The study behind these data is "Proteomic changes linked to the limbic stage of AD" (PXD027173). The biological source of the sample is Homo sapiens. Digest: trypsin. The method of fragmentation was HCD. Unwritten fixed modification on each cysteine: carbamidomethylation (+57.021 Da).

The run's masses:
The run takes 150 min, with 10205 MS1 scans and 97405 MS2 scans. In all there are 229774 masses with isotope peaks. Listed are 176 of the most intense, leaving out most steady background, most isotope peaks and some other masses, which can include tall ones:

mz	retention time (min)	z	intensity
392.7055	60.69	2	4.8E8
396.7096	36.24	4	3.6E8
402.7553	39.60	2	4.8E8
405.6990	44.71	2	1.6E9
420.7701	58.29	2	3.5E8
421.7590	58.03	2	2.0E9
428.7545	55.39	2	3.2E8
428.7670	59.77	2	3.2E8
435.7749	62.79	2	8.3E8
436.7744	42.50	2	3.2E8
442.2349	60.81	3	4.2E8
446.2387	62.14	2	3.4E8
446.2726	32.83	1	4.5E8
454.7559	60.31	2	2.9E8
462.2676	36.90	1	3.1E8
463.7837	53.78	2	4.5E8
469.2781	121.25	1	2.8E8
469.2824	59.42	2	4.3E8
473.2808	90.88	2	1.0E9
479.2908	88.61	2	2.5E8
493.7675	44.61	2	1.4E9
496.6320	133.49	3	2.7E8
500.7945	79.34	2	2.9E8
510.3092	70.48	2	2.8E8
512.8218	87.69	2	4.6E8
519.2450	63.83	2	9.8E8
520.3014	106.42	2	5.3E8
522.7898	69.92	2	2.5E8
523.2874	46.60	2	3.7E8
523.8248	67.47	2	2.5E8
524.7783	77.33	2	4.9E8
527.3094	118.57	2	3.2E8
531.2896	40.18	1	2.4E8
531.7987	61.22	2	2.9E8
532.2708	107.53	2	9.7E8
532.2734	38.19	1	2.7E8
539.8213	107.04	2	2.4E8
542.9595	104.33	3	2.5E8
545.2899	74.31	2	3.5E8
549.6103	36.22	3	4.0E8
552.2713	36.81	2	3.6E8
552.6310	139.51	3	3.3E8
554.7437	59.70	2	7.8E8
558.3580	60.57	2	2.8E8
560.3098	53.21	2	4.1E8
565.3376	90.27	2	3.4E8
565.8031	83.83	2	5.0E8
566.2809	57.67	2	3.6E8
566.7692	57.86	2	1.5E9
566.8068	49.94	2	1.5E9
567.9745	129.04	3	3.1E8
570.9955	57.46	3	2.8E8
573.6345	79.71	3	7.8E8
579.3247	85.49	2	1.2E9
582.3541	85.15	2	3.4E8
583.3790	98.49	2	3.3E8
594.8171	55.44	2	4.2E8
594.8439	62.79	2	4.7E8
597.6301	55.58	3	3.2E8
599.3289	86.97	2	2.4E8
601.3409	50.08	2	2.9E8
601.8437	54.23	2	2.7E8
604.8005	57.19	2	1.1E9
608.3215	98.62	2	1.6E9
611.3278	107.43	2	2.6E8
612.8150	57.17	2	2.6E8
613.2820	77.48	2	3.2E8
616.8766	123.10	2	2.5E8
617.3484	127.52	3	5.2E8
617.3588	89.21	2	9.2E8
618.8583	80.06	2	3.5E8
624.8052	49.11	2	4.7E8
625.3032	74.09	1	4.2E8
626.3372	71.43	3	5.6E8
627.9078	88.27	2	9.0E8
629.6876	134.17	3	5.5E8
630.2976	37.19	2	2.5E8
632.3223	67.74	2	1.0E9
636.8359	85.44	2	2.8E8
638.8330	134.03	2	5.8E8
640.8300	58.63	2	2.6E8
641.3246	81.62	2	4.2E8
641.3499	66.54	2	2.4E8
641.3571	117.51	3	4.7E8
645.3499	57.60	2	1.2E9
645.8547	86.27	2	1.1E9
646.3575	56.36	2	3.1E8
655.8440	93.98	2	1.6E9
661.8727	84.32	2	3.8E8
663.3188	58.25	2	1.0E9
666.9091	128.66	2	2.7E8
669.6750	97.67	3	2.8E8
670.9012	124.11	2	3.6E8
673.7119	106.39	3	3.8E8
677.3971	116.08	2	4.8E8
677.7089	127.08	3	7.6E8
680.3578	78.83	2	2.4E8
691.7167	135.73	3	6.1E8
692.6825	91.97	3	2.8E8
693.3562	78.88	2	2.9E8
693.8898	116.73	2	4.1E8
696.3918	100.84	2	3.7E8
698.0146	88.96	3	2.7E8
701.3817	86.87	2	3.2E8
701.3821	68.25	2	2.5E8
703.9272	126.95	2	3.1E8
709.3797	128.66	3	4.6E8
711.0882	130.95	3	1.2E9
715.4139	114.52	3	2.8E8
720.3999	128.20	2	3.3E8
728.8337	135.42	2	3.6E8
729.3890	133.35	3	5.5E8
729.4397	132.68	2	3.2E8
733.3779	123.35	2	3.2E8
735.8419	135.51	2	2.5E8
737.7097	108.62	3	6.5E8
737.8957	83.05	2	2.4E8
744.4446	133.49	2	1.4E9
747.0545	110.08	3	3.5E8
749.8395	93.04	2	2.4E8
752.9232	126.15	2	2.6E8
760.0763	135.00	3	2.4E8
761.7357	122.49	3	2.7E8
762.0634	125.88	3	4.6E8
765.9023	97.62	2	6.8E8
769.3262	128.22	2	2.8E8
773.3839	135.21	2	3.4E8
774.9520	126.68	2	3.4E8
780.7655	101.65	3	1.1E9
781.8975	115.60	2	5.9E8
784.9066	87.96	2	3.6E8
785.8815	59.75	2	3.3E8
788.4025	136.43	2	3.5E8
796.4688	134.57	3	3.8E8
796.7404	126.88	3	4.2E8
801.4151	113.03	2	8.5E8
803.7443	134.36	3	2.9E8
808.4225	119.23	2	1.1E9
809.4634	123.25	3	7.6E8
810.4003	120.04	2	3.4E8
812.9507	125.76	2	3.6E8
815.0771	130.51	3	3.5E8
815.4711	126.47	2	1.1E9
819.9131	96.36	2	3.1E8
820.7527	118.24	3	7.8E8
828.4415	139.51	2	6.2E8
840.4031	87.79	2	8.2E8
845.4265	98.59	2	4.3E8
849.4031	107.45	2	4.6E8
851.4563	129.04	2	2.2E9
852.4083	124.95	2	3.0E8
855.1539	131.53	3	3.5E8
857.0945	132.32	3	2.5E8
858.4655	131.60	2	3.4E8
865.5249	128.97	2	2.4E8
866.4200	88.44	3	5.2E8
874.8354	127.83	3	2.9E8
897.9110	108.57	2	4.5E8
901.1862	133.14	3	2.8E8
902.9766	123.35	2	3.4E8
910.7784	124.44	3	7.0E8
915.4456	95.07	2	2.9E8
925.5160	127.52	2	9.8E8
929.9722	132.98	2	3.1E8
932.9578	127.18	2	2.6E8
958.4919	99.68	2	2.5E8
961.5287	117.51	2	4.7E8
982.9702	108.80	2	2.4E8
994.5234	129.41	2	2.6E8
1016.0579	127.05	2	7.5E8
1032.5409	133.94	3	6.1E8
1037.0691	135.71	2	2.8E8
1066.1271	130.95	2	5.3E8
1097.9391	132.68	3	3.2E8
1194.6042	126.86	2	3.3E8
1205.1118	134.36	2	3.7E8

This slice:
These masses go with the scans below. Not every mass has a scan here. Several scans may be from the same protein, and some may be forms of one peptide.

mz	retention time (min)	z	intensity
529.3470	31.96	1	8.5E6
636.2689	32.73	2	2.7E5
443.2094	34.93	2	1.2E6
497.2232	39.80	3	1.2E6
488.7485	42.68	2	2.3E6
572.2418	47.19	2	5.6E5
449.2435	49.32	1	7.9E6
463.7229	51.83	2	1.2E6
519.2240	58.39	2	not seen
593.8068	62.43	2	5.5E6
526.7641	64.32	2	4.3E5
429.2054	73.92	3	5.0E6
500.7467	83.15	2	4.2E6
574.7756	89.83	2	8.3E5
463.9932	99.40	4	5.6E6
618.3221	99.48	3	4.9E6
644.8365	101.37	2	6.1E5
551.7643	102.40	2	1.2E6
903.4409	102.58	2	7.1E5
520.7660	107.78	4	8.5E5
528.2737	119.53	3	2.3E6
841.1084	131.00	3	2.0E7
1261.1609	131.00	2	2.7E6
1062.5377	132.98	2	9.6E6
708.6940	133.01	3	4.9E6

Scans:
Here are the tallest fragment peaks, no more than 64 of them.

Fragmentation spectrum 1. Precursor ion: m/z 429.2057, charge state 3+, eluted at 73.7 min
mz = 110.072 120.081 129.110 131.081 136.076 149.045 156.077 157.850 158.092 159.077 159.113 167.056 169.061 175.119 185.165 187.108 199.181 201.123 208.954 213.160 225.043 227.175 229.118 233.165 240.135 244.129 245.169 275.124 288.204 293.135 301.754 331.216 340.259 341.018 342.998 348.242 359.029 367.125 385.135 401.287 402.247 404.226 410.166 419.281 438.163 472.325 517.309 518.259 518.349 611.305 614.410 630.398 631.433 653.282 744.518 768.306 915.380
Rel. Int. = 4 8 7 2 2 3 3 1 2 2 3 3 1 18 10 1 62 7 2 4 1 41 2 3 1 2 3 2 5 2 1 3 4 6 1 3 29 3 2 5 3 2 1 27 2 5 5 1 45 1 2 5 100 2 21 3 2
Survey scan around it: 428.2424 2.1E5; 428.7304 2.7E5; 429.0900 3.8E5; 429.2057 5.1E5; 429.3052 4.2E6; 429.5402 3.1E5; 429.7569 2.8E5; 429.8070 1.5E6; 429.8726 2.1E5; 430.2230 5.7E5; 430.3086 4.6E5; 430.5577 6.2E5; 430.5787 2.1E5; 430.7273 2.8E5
Hits:
1) ASVLFDTMQHH 80%
2) other 20%
Source protein: Microtubule-associated protein 1B (MAP1B, P46821), if the peptide is right
Fragment assignments:
* 110.07 = imm(H)
* 120.08 = imm(F)
* 131.08 = a2
* 156.08 = y1
* 159.08 = b2
* 240.14 = b3-H2O
* 275.12 = y2-H2O
* 293.14 = y2
* 653.28 = y5
* 768.31 = y6
* 915.38 = y7

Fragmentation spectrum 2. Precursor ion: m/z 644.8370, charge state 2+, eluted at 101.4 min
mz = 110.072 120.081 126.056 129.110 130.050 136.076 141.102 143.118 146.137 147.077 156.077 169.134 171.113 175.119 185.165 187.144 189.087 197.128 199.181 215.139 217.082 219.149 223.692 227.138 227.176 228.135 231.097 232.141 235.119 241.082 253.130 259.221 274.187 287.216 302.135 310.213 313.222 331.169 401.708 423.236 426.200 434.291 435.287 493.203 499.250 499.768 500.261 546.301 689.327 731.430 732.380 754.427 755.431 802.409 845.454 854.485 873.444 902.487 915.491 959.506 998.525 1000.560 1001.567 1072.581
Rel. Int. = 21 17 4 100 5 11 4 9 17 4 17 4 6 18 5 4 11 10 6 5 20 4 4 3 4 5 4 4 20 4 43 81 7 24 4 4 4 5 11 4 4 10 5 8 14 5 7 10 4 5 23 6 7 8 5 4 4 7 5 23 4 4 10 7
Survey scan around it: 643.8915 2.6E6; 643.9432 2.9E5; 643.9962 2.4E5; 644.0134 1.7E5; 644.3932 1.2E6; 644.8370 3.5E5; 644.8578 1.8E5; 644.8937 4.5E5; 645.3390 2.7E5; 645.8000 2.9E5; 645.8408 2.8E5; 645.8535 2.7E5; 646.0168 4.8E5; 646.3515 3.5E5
Hits:
1) SELGGIWSVGQR 99%
Source protein: COP9 signalosome complex subunit 8 (COPS8, Q99627)
Fragment assignments:
* 175.12 = y1
* 189.09 = a2
* 217.08 = b2
* 423.24 = y7^2
* 426.20 = b5-H2O
* 546.30 = y5
* 732.38 = y6
* 902.49 = y8
* 959.51 = y9

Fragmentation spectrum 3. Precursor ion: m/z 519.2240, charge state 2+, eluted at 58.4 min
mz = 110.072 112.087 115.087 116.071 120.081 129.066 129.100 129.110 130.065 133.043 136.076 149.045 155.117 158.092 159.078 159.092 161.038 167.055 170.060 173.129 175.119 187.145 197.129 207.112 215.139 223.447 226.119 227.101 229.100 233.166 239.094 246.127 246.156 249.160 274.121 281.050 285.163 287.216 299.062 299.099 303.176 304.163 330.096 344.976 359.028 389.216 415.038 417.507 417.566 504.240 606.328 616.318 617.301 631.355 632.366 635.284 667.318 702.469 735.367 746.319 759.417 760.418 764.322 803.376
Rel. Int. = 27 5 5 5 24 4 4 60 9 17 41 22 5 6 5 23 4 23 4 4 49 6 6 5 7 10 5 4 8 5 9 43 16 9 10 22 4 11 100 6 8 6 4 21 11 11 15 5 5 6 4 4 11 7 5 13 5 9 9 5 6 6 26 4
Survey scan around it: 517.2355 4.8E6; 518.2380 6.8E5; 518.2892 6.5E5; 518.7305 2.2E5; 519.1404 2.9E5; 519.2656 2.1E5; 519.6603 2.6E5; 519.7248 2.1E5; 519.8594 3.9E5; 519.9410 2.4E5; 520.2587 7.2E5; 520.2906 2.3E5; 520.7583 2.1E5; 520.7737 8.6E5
Hits:
1) CLEMDVDR 99%
Source protein: Serine/threonine-protein kinase PAK 3 (PAK3, O75914)
Fragment assignments:
* 112.09 = imm(R-NH3)
* 133.04 = a1
* 158.09 = y1-NH3
* 175.12 = y1
* 246.13 = a2
* 274.12 = b2
* 389.22 = y3
* 504.24 = y4
* 635.28 = y5
* 746.32 = y6-H2O
* 764.32 = y6

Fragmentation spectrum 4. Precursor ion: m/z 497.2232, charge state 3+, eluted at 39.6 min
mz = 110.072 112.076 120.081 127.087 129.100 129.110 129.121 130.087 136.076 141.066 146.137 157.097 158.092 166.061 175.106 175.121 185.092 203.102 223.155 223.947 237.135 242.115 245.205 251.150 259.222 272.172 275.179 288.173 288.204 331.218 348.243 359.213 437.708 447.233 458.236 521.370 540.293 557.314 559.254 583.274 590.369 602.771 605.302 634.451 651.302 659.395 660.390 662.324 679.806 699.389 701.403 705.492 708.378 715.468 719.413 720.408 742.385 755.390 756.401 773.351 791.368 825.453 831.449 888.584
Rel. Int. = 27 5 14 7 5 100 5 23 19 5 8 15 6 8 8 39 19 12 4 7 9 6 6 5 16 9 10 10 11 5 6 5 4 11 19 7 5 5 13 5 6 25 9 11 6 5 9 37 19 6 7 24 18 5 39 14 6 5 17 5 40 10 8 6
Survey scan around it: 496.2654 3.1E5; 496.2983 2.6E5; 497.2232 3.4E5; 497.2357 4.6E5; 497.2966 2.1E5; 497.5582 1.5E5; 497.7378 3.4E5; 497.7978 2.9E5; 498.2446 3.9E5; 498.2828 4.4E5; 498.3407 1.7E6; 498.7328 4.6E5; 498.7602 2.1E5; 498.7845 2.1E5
Hits:
1) MGPSGGEGMEPERR 99%
Source protein: LIM and SH3 domain protein 1 (LASP1, Q14847)
Fragment assignments:
* 158.09 = y1-NH3
* 175.12 = y1
* 331.22 = y2
* 437.71 = y7^2
* 540.29 = y4-NH3
* 557.31 = y4
* 559.25 = y10^2
* 602.77 = y11^2
* 651.30 = y12^2
* 679.81 = y13^2

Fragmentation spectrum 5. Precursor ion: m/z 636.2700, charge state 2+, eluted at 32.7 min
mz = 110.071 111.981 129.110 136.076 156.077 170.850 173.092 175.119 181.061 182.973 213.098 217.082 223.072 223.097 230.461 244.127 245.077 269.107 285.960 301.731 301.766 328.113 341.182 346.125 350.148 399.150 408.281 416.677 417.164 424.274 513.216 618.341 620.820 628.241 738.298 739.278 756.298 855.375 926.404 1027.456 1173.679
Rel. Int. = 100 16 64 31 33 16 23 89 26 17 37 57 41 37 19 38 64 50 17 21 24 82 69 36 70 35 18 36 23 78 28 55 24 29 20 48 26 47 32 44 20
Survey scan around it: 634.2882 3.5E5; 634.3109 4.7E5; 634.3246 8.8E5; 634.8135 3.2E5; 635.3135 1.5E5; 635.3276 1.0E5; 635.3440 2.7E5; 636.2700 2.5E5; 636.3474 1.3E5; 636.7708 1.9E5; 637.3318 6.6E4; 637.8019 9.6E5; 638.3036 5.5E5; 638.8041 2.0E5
Hits:
1) DETAVQDYHGH 99%
Source protein: Prolyl endopeptidase (PREP, P48147)
Fragment assignments:
* 110.07 = imm(H)
* 136.08 = imm(Y)
* 156.08 = y1
* 173.09 = internal-TA
* 213.10 = y2
* 217.08 = a2
* 245.08 = b2
* 328.11 = b3-H2O
* 346.13 = b3
* 399.15 = b4-H2O
* 417.16 = b4
* 513.22 = y4
* 628.24 = y5
* 738.30 = y6-H2O
* 739.28 = y6-NH3
* 756.30 = y6
* 855.38 = y7
* 926.40 = y8
* 1027.46 = y9

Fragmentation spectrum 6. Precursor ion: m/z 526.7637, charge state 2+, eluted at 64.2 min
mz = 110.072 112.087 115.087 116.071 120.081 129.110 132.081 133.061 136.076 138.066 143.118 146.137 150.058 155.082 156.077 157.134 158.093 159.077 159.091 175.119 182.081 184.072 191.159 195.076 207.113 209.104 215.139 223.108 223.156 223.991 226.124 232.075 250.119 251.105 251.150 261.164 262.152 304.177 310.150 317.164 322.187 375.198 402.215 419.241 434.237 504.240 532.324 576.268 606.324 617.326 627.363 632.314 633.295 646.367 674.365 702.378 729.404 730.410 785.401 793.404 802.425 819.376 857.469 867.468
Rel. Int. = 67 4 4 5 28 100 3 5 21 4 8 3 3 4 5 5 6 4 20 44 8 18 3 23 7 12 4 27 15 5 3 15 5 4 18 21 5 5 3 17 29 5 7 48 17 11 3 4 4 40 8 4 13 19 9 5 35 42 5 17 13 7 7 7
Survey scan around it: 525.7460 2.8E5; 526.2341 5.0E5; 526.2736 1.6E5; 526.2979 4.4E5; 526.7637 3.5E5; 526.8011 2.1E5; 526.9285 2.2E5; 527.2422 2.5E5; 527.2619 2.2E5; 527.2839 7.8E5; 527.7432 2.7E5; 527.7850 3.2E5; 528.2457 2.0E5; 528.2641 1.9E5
Hits:
1) SYQLRPGTM 35%
2) other 65%
Source protein: Protein NipSnap homolog 2 (NIPSNAP2, O75323), if the peptide is right
Fragment assignments:
* 112.09 = imm(R-NH3)
* 136.08 = imm(Y)
* 150.06 = y1
* 223.11 = a2
* 251.11 = b2
* 674.37 = y6
* 785.40 = b7-NH3
* 802.43 = b7

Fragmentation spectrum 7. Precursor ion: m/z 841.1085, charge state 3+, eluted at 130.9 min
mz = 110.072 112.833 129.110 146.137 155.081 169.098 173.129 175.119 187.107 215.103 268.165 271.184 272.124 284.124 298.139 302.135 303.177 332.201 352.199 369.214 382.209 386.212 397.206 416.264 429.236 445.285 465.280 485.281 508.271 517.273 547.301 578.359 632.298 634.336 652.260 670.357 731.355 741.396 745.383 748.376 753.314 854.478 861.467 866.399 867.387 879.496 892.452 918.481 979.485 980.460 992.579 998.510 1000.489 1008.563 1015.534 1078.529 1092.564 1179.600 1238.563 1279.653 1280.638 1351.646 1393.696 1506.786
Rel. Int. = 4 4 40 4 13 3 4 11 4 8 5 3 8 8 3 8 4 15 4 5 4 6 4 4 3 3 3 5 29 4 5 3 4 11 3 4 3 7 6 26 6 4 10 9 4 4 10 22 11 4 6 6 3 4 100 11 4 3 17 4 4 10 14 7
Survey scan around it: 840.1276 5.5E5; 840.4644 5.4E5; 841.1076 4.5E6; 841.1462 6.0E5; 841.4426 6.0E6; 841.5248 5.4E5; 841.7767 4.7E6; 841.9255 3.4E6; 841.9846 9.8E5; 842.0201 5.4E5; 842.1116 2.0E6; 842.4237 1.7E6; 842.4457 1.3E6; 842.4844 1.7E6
Hits:
1) VDSILLTHIGDDNLPGINSMLQR 99%
Source protein: Microtubule-associated protein 1B (MAP1B, P46821)
Fragment assignments:
* 110.07 = imm(H)
* 155.08 = internal-PG
* 175.12 = y1
* 187.11 = a2
* 215.10 = b2
* 268.17 = internal-LPG
* 284.12 = b3-H2O
* 302.14 = b3
* 303.18 = y2
* 352.20 = internal-LTH
* 382.21 = internal-NLPG
* 397.21 = b4-H2O
* 416.26 = y3
* 429.24 = internal-DSIL
* 465.28 = internal-LLTH
* 508.27 = y9^2
* 547.30 = y4
* 634.34 = y5
* 731.36 = y6-NH3
* 745.38 = b14-NH3^2
* 748.38 = y6
* 861.47 = y7
* 879.50 = b8
* 918.48 = y8
* 992.58 = b9
* 998.51 = y9-NH3
* 1015.53 = y9
* 1279.65 = b12
* 1393.70 = b13
* 1506.79 = b14

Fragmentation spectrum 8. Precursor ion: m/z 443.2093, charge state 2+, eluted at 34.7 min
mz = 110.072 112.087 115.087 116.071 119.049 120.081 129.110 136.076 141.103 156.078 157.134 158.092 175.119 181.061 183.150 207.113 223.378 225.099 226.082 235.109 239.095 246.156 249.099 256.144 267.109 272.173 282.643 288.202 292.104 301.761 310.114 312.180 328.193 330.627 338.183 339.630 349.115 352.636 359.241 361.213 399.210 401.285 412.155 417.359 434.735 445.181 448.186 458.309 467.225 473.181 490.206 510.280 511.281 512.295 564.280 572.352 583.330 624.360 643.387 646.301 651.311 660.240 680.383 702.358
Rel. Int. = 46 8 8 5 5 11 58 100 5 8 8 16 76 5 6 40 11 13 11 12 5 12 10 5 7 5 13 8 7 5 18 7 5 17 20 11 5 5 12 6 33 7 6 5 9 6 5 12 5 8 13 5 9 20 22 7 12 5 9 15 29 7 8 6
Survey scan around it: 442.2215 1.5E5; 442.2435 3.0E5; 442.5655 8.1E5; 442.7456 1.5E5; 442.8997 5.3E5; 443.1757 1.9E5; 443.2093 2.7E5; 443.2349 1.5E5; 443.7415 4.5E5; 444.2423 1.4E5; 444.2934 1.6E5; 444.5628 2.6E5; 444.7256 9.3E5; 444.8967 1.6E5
Hits:
1) AYSPEYR 99%
Source protein: Tight junction protein 2 (TJP2, Q9UDY2)
Fragment assignments:
* 112.09 = imm(R-NH3)
* 136.08 = imm(Y)
* 158.09 = y1-NH3
* 175.12 = y1
* 207.11 = a2
* 235.11 = b2
* 282.64 = y4^2
* 338.18 = y2
* 467.23 = y3
* 564.28 = y4
* 651.31 = y5

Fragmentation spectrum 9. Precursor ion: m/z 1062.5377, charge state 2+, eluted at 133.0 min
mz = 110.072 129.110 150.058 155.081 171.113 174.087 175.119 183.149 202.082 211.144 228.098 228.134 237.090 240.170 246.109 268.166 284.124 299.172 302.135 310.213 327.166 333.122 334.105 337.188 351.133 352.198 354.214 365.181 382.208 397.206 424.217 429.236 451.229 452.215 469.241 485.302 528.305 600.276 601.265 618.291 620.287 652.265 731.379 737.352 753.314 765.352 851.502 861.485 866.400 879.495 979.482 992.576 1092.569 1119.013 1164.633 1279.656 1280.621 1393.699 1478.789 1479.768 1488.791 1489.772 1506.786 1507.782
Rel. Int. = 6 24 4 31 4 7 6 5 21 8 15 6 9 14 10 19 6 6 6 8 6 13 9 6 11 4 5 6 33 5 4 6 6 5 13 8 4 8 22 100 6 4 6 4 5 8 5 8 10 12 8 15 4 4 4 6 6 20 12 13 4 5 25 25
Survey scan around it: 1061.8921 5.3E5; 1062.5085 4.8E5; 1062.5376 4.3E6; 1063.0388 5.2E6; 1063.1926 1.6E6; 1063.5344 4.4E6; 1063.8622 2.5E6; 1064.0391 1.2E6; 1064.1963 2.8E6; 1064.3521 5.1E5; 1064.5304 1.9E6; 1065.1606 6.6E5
Relative to scan 7, the neutral mass is about 397.24 Da lighter. The peaks in common include scan 7's b3, b8, b9, b12, b13 and b14. Shifted by that mass: scan 7's y4 to 150.06 (y1 here), y5 to 237.09 (y2 here), y6 to 351.13 (y3 here), y9 to 618.29 (y6 here).
Hits:
1) VDSILLTHIGDDNLPGINSM 99%
Source protein: Microtubule-associated protein 1B (MAP1B, P46821)
Fragment assignments:
* 110.07 = imm(H)
* 150.06 = y1
* 155.08 = internal-PG
* 171.11 = internal-IG
* 174.09 = internal-NS-CO
* 183.15 = internal-LP-CO
* 202.08 = internal-NS
* 211.14 = internal-LP
* 228.13 = internal-NL
* 237.09 = y2
* 268.17 = internal-LPG
* 284.12 = b3-H2O
* 302.14 = b3
* 333.12 = y3-H2O
* 334.11 = y3-NH3
* 351.13 = y3
* 352.20 = internal-LTH
* 382.21 = internal-NLPG
* 397.21 = b4-H2O
* 429.24 = internal-DSIL
* 469.24 = internal-PGINS
* 528.31 = b5
* 600.28 = y6-H2O
* 601.27 = y6-NH3
* 618.29 = y6
* 731.38 = y7
* 851.50 = a8
* 861.49 = b8-H2O
* 879.50 = b8
* 992.58 = b9
* 1164.63 = b11
* 1279.66 = b12
* 1393.70 = b13
* 1478.79 = a14
* 1489.77 = b14-NH3
* 1506.79 = b14
* 1507.78 = b14 isotope

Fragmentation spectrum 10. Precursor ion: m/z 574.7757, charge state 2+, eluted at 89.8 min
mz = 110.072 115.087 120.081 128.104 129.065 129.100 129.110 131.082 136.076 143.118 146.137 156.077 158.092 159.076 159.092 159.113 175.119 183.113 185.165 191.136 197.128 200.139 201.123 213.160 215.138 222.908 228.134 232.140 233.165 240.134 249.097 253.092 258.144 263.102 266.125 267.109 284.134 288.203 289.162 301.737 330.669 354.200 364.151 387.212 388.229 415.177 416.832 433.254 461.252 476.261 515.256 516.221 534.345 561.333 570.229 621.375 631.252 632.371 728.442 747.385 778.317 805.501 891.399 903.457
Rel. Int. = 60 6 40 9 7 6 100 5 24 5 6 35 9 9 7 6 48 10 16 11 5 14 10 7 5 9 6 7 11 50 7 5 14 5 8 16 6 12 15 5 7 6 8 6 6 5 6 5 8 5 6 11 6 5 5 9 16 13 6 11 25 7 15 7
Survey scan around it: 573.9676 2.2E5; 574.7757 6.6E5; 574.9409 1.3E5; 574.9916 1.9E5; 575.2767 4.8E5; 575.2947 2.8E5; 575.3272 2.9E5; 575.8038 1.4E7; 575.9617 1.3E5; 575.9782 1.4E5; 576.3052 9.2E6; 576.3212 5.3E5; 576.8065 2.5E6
Hits:
1) ASVLFDTMQH 99%
Source protein: Microtubule-associated protein 1B (MAP1B, P46821)
Fragment assignments:
* 110.07 = imm(H)
* 120.08 = imm(F)
* 131.08 = a2
* 156.08 = y1
* 159.08 = b2
* 240.13 = b3-H2O
* 258.14 = b3
* 266.13 = y2-H2O
* 267.11 = y2-NH3
* 284.13 = y2
* 364.15 = internal-FDT
* 415.18 = y3
* 516.22 = y4
* 631.25 = y5
* 778.32 = y6
* 891.40 = y7

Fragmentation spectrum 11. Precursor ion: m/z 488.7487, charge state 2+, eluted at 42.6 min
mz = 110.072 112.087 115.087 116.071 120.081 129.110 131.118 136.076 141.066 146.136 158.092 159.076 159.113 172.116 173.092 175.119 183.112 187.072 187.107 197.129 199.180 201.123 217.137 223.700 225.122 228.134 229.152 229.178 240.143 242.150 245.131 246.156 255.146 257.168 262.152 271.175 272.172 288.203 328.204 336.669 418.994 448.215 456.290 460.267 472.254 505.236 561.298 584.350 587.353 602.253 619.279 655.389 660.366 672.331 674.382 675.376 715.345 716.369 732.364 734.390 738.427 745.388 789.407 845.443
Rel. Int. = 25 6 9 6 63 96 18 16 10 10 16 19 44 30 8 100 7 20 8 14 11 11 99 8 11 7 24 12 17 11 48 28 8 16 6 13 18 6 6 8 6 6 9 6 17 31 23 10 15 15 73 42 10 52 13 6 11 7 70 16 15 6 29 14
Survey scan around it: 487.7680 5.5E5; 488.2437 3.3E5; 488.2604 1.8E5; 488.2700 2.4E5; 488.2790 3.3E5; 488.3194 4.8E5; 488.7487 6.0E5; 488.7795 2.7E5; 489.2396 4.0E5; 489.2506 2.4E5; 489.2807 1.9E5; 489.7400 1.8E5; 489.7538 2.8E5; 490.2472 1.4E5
Hits:
1) MLINGGSER 99%
Source protein: Microtubule-associated protein 1B (MAP1B, P46821)
Fragment assignments:
* 112.09 = imm(R-NH3)
* 158.09 = y1-NH3
* 175.12 = y1
* 217.14 = a2
* 245.13 = b2
* 448.22 = y4
* 472.25 = b4
* 505.24 = y5
* 602.25 = y6-NH3
* 619.28 = y6
* 715.35 = y7-NH3
* 732.36 = y7
* 845.44 = y8

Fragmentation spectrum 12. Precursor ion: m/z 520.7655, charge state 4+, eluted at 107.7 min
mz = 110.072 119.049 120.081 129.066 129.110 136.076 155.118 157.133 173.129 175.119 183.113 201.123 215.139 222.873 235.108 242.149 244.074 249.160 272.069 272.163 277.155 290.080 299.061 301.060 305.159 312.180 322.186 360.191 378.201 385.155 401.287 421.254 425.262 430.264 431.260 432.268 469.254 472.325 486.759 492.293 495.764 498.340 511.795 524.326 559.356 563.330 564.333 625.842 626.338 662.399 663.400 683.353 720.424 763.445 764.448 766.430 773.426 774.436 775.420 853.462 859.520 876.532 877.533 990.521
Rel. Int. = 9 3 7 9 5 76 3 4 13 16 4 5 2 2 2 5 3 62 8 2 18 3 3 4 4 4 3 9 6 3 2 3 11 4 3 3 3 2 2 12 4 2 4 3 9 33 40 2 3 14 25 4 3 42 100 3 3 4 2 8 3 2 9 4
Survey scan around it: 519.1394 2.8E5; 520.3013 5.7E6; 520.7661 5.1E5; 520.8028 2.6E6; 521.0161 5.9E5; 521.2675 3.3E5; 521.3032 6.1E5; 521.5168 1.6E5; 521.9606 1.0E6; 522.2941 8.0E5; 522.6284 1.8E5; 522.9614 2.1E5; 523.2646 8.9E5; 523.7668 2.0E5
Hits:
1) ECLQALDFLHSNQVIHR 90%
Source protein: Serine/threonine-protein kinase PAK 3 (PAK3, O75914)
Fragment assignments:
* 110.07 = imm(H)
* 120.08 = imm(F)
* 175.12 = y1
* 272.07 = b2-H2O
* 290.08 = b2
* 312.18 = y2
* 385.16 = b3-H2O
* 425.26 = y3
* 486.76 = y8-H2O^2
* 495.76 = y8^2
* 524.33 = y4
* 625.84 = y10^2
* 626.34 = y10^2 isotope
* 683.35 = y11^2
* 766.43 = y6
* 775.42 = y13^2
* 853.46 = y7
* 990.52 = y8
Probable second peptide in the scan: YLTVAAVFR, 2+, precursor 520.30. Ions: b2 277.16, y2 322.19, b3 378.20, y3 421.25, y4 492.29, y5 563.33, y6 662.40, y7 763.45, y8 876.53

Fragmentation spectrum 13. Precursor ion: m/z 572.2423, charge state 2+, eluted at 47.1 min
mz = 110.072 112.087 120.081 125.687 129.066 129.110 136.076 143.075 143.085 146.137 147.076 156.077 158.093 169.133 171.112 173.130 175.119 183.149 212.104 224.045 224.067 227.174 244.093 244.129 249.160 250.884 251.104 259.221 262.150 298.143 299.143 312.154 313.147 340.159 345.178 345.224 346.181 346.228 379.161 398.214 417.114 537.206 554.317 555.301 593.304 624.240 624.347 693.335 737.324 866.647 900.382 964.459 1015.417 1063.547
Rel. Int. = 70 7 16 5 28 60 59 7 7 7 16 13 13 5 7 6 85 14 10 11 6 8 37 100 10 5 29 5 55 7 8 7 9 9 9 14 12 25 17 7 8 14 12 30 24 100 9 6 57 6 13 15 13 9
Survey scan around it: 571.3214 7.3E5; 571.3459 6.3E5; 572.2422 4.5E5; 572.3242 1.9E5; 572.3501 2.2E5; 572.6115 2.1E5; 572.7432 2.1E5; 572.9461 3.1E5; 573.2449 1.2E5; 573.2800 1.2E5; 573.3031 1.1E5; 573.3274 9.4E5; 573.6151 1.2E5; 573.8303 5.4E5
Hits:
1) GADYLSCDSR 99%
Source protein: Tight junction protein 2 (TJP2, Q9UDY2)
Fragment assignments:
* 112.09 = imm(R-NH3)
* 129.07 = b2
* 136.08 = imm(Y)
* 158.09 = y1-NH3
* 175.12 = y1
* 244.09 = b3
* 262.15 = y2
* 537.21 = y4
* 624.24 = y5
* 737.32 = y6
* 900.38 = y7
* 1015.42 = y8

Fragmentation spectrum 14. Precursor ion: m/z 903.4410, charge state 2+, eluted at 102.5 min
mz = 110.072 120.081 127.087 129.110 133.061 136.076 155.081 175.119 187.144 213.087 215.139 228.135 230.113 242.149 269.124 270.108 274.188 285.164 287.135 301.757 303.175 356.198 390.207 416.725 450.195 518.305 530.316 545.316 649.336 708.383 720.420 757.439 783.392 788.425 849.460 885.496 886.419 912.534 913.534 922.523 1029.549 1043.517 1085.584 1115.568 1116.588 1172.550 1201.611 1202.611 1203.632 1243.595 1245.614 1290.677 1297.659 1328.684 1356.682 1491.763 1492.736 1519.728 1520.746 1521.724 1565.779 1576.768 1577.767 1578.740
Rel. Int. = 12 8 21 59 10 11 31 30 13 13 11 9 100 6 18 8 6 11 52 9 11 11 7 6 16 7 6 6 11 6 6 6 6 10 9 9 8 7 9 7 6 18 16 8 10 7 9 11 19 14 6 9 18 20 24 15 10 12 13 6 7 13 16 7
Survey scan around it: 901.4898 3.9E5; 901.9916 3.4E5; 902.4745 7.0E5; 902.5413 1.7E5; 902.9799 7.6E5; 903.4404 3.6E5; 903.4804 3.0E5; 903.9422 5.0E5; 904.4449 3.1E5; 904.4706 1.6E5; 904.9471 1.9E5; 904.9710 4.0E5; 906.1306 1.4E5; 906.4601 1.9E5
Hits:
1) TFLRPSPEDEAIYGPN 99%
Source protein: Tight junction protein 2 (TJP2, Q9UDY2)
Fragment assignments:
* 120.08 = imm(F)
* 133.06 = y1
* 136.08 = imm(Y)
* 213.09 = y2-NH3
* 230.11 = y2
* 269.12 = y3-H2O
* 270.11 = y3-NH3
* 287.14 = y3
* 450.20 = y4
* 518.31 = b4
* 1043.52 = b9
* 1172.55 = b10
* 1243.60 = b11
* 1328.68 = a12
* 1356.68 = b12
* 1519.73 = b13
* 1576.77 = b14
* 1577.77 = b14 isotope

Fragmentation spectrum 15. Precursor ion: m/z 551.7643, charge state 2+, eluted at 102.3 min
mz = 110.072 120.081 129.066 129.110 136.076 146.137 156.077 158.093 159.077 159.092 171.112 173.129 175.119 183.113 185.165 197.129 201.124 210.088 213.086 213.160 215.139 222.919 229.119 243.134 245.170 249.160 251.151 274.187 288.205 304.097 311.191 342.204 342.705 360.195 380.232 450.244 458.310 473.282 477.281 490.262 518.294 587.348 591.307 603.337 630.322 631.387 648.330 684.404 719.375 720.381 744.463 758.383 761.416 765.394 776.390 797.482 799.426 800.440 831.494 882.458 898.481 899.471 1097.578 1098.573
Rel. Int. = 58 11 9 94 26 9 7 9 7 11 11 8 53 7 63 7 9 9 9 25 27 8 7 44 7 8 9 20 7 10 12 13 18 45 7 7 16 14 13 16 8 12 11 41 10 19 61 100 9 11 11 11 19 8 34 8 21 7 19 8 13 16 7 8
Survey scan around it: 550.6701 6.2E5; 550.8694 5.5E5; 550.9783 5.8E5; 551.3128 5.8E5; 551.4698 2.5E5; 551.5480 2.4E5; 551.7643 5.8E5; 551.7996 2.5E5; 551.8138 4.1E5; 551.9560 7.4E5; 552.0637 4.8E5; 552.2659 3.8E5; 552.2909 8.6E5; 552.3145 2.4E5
Hits:
1) DGMDPEGLLR 99%
Source protein: Regucalcin (RGN, Q15493)
Fragment assignments:
* 158.09 = y1-NH3
* 175.12 = y1
* 288.21 = y2
* 304.10 = b3
* 342.71 = y6^2
* 458.31 = y4
* 587.35 = y5
* 684.40 = y6
* 799.43 = y7

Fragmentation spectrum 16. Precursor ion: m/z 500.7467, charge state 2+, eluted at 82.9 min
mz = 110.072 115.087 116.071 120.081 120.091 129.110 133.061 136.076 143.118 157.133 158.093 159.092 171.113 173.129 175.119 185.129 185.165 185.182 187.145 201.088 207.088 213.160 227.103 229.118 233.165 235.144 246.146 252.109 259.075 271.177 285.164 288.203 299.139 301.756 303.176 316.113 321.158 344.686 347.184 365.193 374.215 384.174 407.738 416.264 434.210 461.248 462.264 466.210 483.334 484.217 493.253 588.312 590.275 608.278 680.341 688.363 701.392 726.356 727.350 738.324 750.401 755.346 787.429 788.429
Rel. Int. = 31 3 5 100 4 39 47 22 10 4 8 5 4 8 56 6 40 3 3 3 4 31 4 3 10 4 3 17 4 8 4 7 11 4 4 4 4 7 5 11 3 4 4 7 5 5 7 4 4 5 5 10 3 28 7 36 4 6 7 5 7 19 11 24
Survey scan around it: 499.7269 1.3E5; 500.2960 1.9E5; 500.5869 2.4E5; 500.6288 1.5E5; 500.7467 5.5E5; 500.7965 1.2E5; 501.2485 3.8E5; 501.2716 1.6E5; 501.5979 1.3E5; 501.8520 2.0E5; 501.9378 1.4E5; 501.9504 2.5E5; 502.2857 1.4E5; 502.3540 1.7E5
Hits:
1) HNLQDFIN 99%
Source protein: Microtubule-associated protein 1B (MAP1B, P46821)
Fragment assignments:
* 110.07 = imm(H)
* 120.08 = imm(F)
* 133.06 = y1
* 229.12 = y2-NH3
* 246.15 = y2
* 252.11 = b2
* 347.18 = b3-H2O
* 365.19 = b3
* 493.25 = b4
* 590.28 = b5-H2O
* 608.28 = b5
* 727.35 = a6
* 738.32 = b6-NH3
* 755.35 = b6

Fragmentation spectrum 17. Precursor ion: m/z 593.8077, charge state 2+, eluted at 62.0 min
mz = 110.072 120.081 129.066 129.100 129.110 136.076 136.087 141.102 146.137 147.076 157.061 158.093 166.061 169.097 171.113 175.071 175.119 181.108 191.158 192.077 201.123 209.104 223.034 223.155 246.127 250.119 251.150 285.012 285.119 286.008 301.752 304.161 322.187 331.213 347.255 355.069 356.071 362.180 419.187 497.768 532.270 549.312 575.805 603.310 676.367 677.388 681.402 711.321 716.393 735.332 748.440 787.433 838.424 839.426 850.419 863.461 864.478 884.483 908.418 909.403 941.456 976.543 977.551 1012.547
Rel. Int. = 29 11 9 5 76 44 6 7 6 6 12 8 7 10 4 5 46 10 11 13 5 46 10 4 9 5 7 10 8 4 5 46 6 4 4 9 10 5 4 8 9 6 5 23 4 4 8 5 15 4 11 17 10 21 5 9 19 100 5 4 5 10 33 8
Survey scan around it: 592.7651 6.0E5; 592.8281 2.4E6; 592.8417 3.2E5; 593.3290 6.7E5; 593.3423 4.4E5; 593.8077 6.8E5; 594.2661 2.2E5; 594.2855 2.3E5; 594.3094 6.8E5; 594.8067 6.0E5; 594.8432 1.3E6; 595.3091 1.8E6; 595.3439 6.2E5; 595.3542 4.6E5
Hits:
1) SSQPALALDER 99%
Source protein: Microtubule-associated protein 1B (MAP1B, P46821)
Fragment assignments:
* 147.08 = a2
* 157.06 = b2-H2O
* 158.09 = y1-NH3
* 175.07 = b2
* 175.12 = y1
* 285.12 = b3-H2O
* 304.16 = y2
* 419.19 = y3
* 497.77 = y9-H2O^2
* 532.27 = y4
* 603.31 = y5
* 716.39 = y6
* 787.43 = y7
* 884.48 = y8
* 1012.55 = y9

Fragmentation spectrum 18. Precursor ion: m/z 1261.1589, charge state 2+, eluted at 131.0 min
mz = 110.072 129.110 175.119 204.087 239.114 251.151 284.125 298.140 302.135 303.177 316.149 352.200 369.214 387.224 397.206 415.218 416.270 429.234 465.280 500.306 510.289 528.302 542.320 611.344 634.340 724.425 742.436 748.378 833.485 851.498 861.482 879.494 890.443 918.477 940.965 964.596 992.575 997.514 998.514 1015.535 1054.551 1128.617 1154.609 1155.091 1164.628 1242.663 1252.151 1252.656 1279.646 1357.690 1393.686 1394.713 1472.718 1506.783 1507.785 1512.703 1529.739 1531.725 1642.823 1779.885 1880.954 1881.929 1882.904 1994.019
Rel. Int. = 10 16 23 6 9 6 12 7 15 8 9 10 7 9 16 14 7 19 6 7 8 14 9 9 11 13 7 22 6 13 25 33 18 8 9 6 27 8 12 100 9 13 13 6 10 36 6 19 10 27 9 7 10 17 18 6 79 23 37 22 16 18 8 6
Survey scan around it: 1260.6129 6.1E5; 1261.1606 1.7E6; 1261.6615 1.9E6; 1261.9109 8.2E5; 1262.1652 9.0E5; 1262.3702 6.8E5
Same neutral mass as scan 7, in a different charge state and at about the same time. Recurring here: scan 7's b13, b14, y1, y2, y5, y6, y8 and y9.
Hits:
1) VDSILLTHIGDDNLPGINSMLQR 99%
Source protein: Microtubule-associated protein 1B (MAP1B, P46821)
Fragment assignments:
* 110.07 = imm(H)
* 175.12 = y1
* 239.11 = internal-TH
* 251.15 = internal-HI
* 284.13 = b3-H2O
* 298.14 = internal-DSI-H2O
* 302.14 = b3
* 303.18 = y2
* 316.15 = internal-DSI
* 352.20 = internal-LTH
* 387.22 = a4
* 397.21 = b4-H2O
* 415.22 = b4
* 429.23 = internal-DSIL
* 465.28 = internal-LLTH
* 500.31 = a5
* 510.29 = b5-H2O
* 528.30 = b5
* 634.34 = y5
* 724.43 = b7-H2O
* 742.44 = b7
* 748.38 = y6
* 851.50 = a8
* 861.48 = b8-H2O
* 879.49 = b8
* 890.44 = y16^2
* 918.48 = y8
* 940.97 = y17^2
* 992.58 = b9
* 997.51 = y18^2
* 998.51 = y9-NH3
* 1015.54 = y9
* 1128.62 = y10
* 1164.63 = b11
* 1242.66 = y11
* 1252.15 = p-H2O^2
* 1252.66 = p-NH3^2
* 1279.65 = b12
* 1357.69 = y12
* 1393.69 = b13
* 1472.72 = y13
* 1506.78 = b14
* 1507.79 = b14 isotope
* 1512.70 = y14-NH3
* 1529.74 = y14
* 1642.82 = y15
* 1779.89 = y16
* 1994.02 = y18

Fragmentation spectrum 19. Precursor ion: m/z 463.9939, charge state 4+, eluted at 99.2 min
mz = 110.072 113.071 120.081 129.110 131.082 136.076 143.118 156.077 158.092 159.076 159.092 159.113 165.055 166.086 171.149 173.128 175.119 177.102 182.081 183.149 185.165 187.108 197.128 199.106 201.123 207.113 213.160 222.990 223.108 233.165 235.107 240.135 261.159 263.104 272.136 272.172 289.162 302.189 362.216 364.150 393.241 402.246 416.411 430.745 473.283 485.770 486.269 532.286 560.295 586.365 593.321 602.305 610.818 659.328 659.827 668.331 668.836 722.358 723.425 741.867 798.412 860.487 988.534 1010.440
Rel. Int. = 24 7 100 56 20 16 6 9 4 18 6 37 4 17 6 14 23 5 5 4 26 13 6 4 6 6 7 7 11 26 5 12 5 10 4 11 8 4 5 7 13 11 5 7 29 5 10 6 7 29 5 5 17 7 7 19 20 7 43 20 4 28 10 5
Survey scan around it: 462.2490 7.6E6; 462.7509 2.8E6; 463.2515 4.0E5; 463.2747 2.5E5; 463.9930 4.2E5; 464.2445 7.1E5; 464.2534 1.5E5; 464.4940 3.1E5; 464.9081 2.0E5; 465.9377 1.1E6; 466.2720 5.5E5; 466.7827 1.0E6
Against scan 10, this peptide measures about 704.41 Da heavier. Recurring here: scan 10's b2. Shifted by that mass: scan 10's y1 to 860.49 (y7 here), y2 to 988.53 (y8 here).
Hits:
1) ASVLFDTMQHHLALNR 99%
Source protein: Microtubule-associated protein 1B (MAP1B, P46821)
Fragment assignments:
* 110.07 = imm(H)
* 120.08 = imm(F)
* 131.08 = a2
* 158.09 = y1-NH3
* 159.08 = b2
* 159.11 = internal-SV-CO
* 175.12 = y1
* 185.17 = internal-VL-CO
* 187.11 = internal-SV
* 213.16 = internal-VL
* 233.17 = internal-LF-CO
* 235.11 = internal-FD-CO
* 240.14 = b3-H2O
* 261.16 = internal-LF
* 263.10 = internal-FD
* 272.14 = y2-NH3
* 289.16 = y2
* 362.22 = y6^2
* 364.15 = internal-FDT
* 402.25 = y3
* 430.75 = y7^2
* 473.28 = y4
* 560.30 = y9^2
* 586.37 = y5
* 602.31 = y10-NH3^2
* 610.82 = y10^2
* 659.33 = y11-H2O^2
* 659.83 = y11-H2O^2 isotope
* 668.33 = y11^2
* 668.84 = y11^2 isotope
* 723.43 = y6
* 741.87 = y12^2
* 798.41 = y13^2
* 860.49 = y7
* 988.53 = y8

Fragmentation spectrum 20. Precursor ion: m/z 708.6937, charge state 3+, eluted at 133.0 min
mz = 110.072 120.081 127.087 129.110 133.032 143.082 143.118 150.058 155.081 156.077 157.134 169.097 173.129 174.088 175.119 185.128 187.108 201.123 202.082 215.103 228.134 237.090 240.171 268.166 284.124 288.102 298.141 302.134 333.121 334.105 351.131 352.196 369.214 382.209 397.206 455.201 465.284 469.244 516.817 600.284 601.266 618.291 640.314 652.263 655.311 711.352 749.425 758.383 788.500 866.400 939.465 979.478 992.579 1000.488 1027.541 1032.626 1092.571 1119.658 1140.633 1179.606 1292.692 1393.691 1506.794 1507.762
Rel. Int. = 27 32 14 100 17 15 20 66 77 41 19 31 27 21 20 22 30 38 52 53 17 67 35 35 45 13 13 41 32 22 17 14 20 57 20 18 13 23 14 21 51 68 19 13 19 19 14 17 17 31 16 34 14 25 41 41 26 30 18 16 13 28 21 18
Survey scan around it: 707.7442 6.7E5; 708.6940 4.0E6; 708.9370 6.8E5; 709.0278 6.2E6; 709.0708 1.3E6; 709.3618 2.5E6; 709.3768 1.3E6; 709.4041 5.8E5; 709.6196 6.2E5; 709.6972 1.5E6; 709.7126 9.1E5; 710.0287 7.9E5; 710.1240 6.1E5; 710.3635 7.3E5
Same neutral mass as scan 9, in a different charge state and at about the same time. Recurring here: that scan's b3, b9, b13, y1, y2, y3 and y6.
Hits:
1) VDSILLTHIGDDNLPGINSM 90%
Source protein: Microtubule-associated protein 1B (MAP1B, P46821)
Fragment assignments:
* 110.07 = imm(H)
* 150.06 = y1
* 187.11 = a2
* 215.10 = b2
* 237.09 = y2
* 268.17 = internal-LPG
* 284.12 = b3-H2O
* 302.13 = b3
* 333.12 = y3-H2O
* 334.11 = y3-NH3
* 351.13 = y3
* 352.20 = internal-LTH
* 382.21 = internal-NLPG
* 397.21 = b4-H2O
* 465.28 = internal-LLTH
* 469.24 = internal-PGINS
* 600.28 = y6-H2O
* 601.27 = y6-NH3
* 618.29 = y6
* 992.58 = b9
* 1393.69 = b13

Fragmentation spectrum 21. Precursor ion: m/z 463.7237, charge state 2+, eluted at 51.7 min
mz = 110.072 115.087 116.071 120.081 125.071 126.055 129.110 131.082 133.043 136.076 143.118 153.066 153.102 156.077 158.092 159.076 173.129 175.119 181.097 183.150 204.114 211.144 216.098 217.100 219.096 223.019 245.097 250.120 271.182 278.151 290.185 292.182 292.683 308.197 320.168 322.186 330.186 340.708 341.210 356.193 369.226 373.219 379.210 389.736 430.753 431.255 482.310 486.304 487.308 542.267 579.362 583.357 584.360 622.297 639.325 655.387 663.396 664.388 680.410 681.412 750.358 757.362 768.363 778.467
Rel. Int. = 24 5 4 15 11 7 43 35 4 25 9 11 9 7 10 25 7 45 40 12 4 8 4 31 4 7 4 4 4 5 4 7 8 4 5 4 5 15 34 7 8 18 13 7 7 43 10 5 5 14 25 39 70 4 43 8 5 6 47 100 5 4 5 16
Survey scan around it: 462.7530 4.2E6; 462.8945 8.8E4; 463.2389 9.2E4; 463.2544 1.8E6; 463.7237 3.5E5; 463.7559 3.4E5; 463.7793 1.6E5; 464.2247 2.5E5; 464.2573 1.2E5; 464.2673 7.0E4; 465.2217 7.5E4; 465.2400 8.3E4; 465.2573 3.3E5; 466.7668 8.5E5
Hits:
1) SAEPYGFR 99%
Source protein: Microtubule-associated protein 1B (MAP1B, P46821)
Fragment assignments:
* 120.08 = imm(F)
* 131.08 = a2
* 136.08 = imm(Y)
* 158.09 = y1-NH3
* 159.08 = b2
* 175.12 = y1
* 320.17 = y5^2
* 322.19 = y2
* 379.21 = y3
* 542.27 = y4
* 622.30 = y5-NH3
* 639.33 = y5
* 750.36 = y6-H2O
* 768.36 = y6

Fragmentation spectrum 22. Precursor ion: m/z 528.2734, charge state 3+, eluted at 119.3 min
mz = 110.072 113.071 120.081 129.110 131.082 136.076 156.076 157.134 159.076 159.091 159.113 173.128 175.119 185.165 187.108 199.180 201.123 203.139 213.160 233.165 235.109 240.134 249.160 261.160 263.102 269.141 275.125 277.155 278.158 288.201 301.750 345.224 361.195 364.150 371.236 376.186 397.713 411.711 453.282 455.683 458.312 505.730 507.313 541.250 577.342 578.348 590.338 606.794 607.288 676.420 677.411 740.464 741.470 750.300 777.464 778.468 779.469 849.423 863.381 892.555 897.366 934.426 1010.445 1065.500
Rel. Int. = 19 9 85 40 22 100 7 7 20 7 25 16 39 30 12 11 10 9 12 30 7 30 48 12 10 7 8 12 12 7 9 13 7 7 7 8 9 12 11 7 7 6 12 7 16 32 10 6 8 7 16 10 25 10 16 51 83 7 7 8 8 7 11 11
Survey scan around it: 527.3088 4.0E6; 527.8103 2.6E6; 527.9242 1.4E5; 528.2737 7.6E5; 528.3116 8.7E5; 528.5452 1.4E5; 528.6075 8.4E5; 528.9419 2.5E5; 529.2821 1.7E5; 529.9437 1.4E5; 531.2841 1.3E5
Compared with scan 19, the neutral mass is about 270.15 Da lighter. Shared peaks include that scan's b2. Shifted by that mass, divided by the ion's charge: that scan's y4 to 203.14 (y2 here), y6 to 453.28 (y4 here), y7 to 590.34 (y5 here), y12^2 to 606.79 (y10^2 here).
Hits:
1) ASVLFDTMQHHLAL 75%
2) other 25%
Source protein: Microtubule-associated protein 1B (MAP1B, P46821), if the peptide is right
Fragment assignments:
* 110.07 = imm(H)
* 120.08 = imm(F)
* 131.08 = a2
* 159.08 = b2
* 203.14 = y2
* 240.13 = b3-H2O
* 364.15 = internal-FDT
* 371.24 = b4
* 376.19 = internal-LFD
* 453.28 = y4
* 590.34 = y5
* 606.79 = y10^2
* 849.42 = y7
* 1065.50 = y9

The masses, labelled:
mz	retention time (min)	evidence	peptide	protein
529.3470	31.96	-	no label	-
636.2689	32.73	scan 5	DETAVQDYHGH	PREP
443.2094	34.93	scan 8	AYSPEYR	TJP2
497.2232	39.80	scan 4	MGPSGGEGMEPERR	LASP1
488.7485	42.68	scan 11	MLINGGSER	MAP1B
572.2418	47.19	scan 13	GADYLSCDSR	TJP2
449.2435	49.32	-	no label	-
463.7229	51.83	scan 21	SAEPYGFR	MAP1B
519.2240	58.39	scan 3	CLEMDVDR	PAK3
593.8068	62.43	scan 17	SSQPALALDER	MAP1B
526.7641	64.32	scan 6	SYQLRPGTM (only a guess)	NIPSNAP2, if the peptide is right
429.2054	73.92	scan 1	ASVLFDTMQHH (uncertain)	MAP1B, if the peptide is right
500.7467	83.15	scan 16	HNLQDFIN	MAP1B
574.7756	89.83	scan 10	ASVLFDTMQH	MAP1B
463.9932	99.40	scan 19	ASVLFDTMQHHLALNR	MAP1B
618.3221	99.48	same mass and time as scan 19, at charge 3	ASVLFDTMQHHLALNR	MAP1B
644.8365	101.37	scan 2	SELGGIWSVGQR	COPS8
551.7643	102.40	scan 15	DGMDPEGLLR	RGN
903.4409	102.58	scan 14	TFLRPSPEDEAIYGPN	TJP2
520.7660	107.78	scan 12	ECLQALDFLHSNQVIHR	PAK3
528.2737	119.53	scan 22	ASVLFDTMQHHLAL (uncertain)	MAP1B, if the peptide is right
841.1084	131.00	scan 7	VDSILLTHIGDDNLPGINSMLQR	MAP1B
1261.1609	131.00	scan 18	VDSILLTHIGDDNLPGINSMLQR	MAP1B
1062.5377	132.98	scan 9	VDSILLTHIGDDNLPGINSM	MAP1B
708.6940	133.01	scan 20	VDSILLTHIGDDNLPGINSM	MAP1B

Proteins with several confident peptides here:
- Scans 3 and 12: 2 peptides of Serine/threonine-protein kinase PAK 3 (PAK3, O75914). These scans cover residues 385-401 and 514-521 of its 559 residues.
- Scans 7, 9, 10, 11, 16, 17, 18, 19, 20 and 21: 8 peptides of Microtubule-associated protein 1B (MAP1B, P46821). These scans cover residues 204-211, 282-290, 304-326, 1485-1495 and 1826-1849 of its 2468 residues. Scans 1 and 22 may belong here too.
- Scans 8, 13 and 14: 3 peptides of Tight junction protein 2 (TJP2, Q9UDY2). These scans cover residues 264-270, 494-509 and 908-917 of its 1190 residues.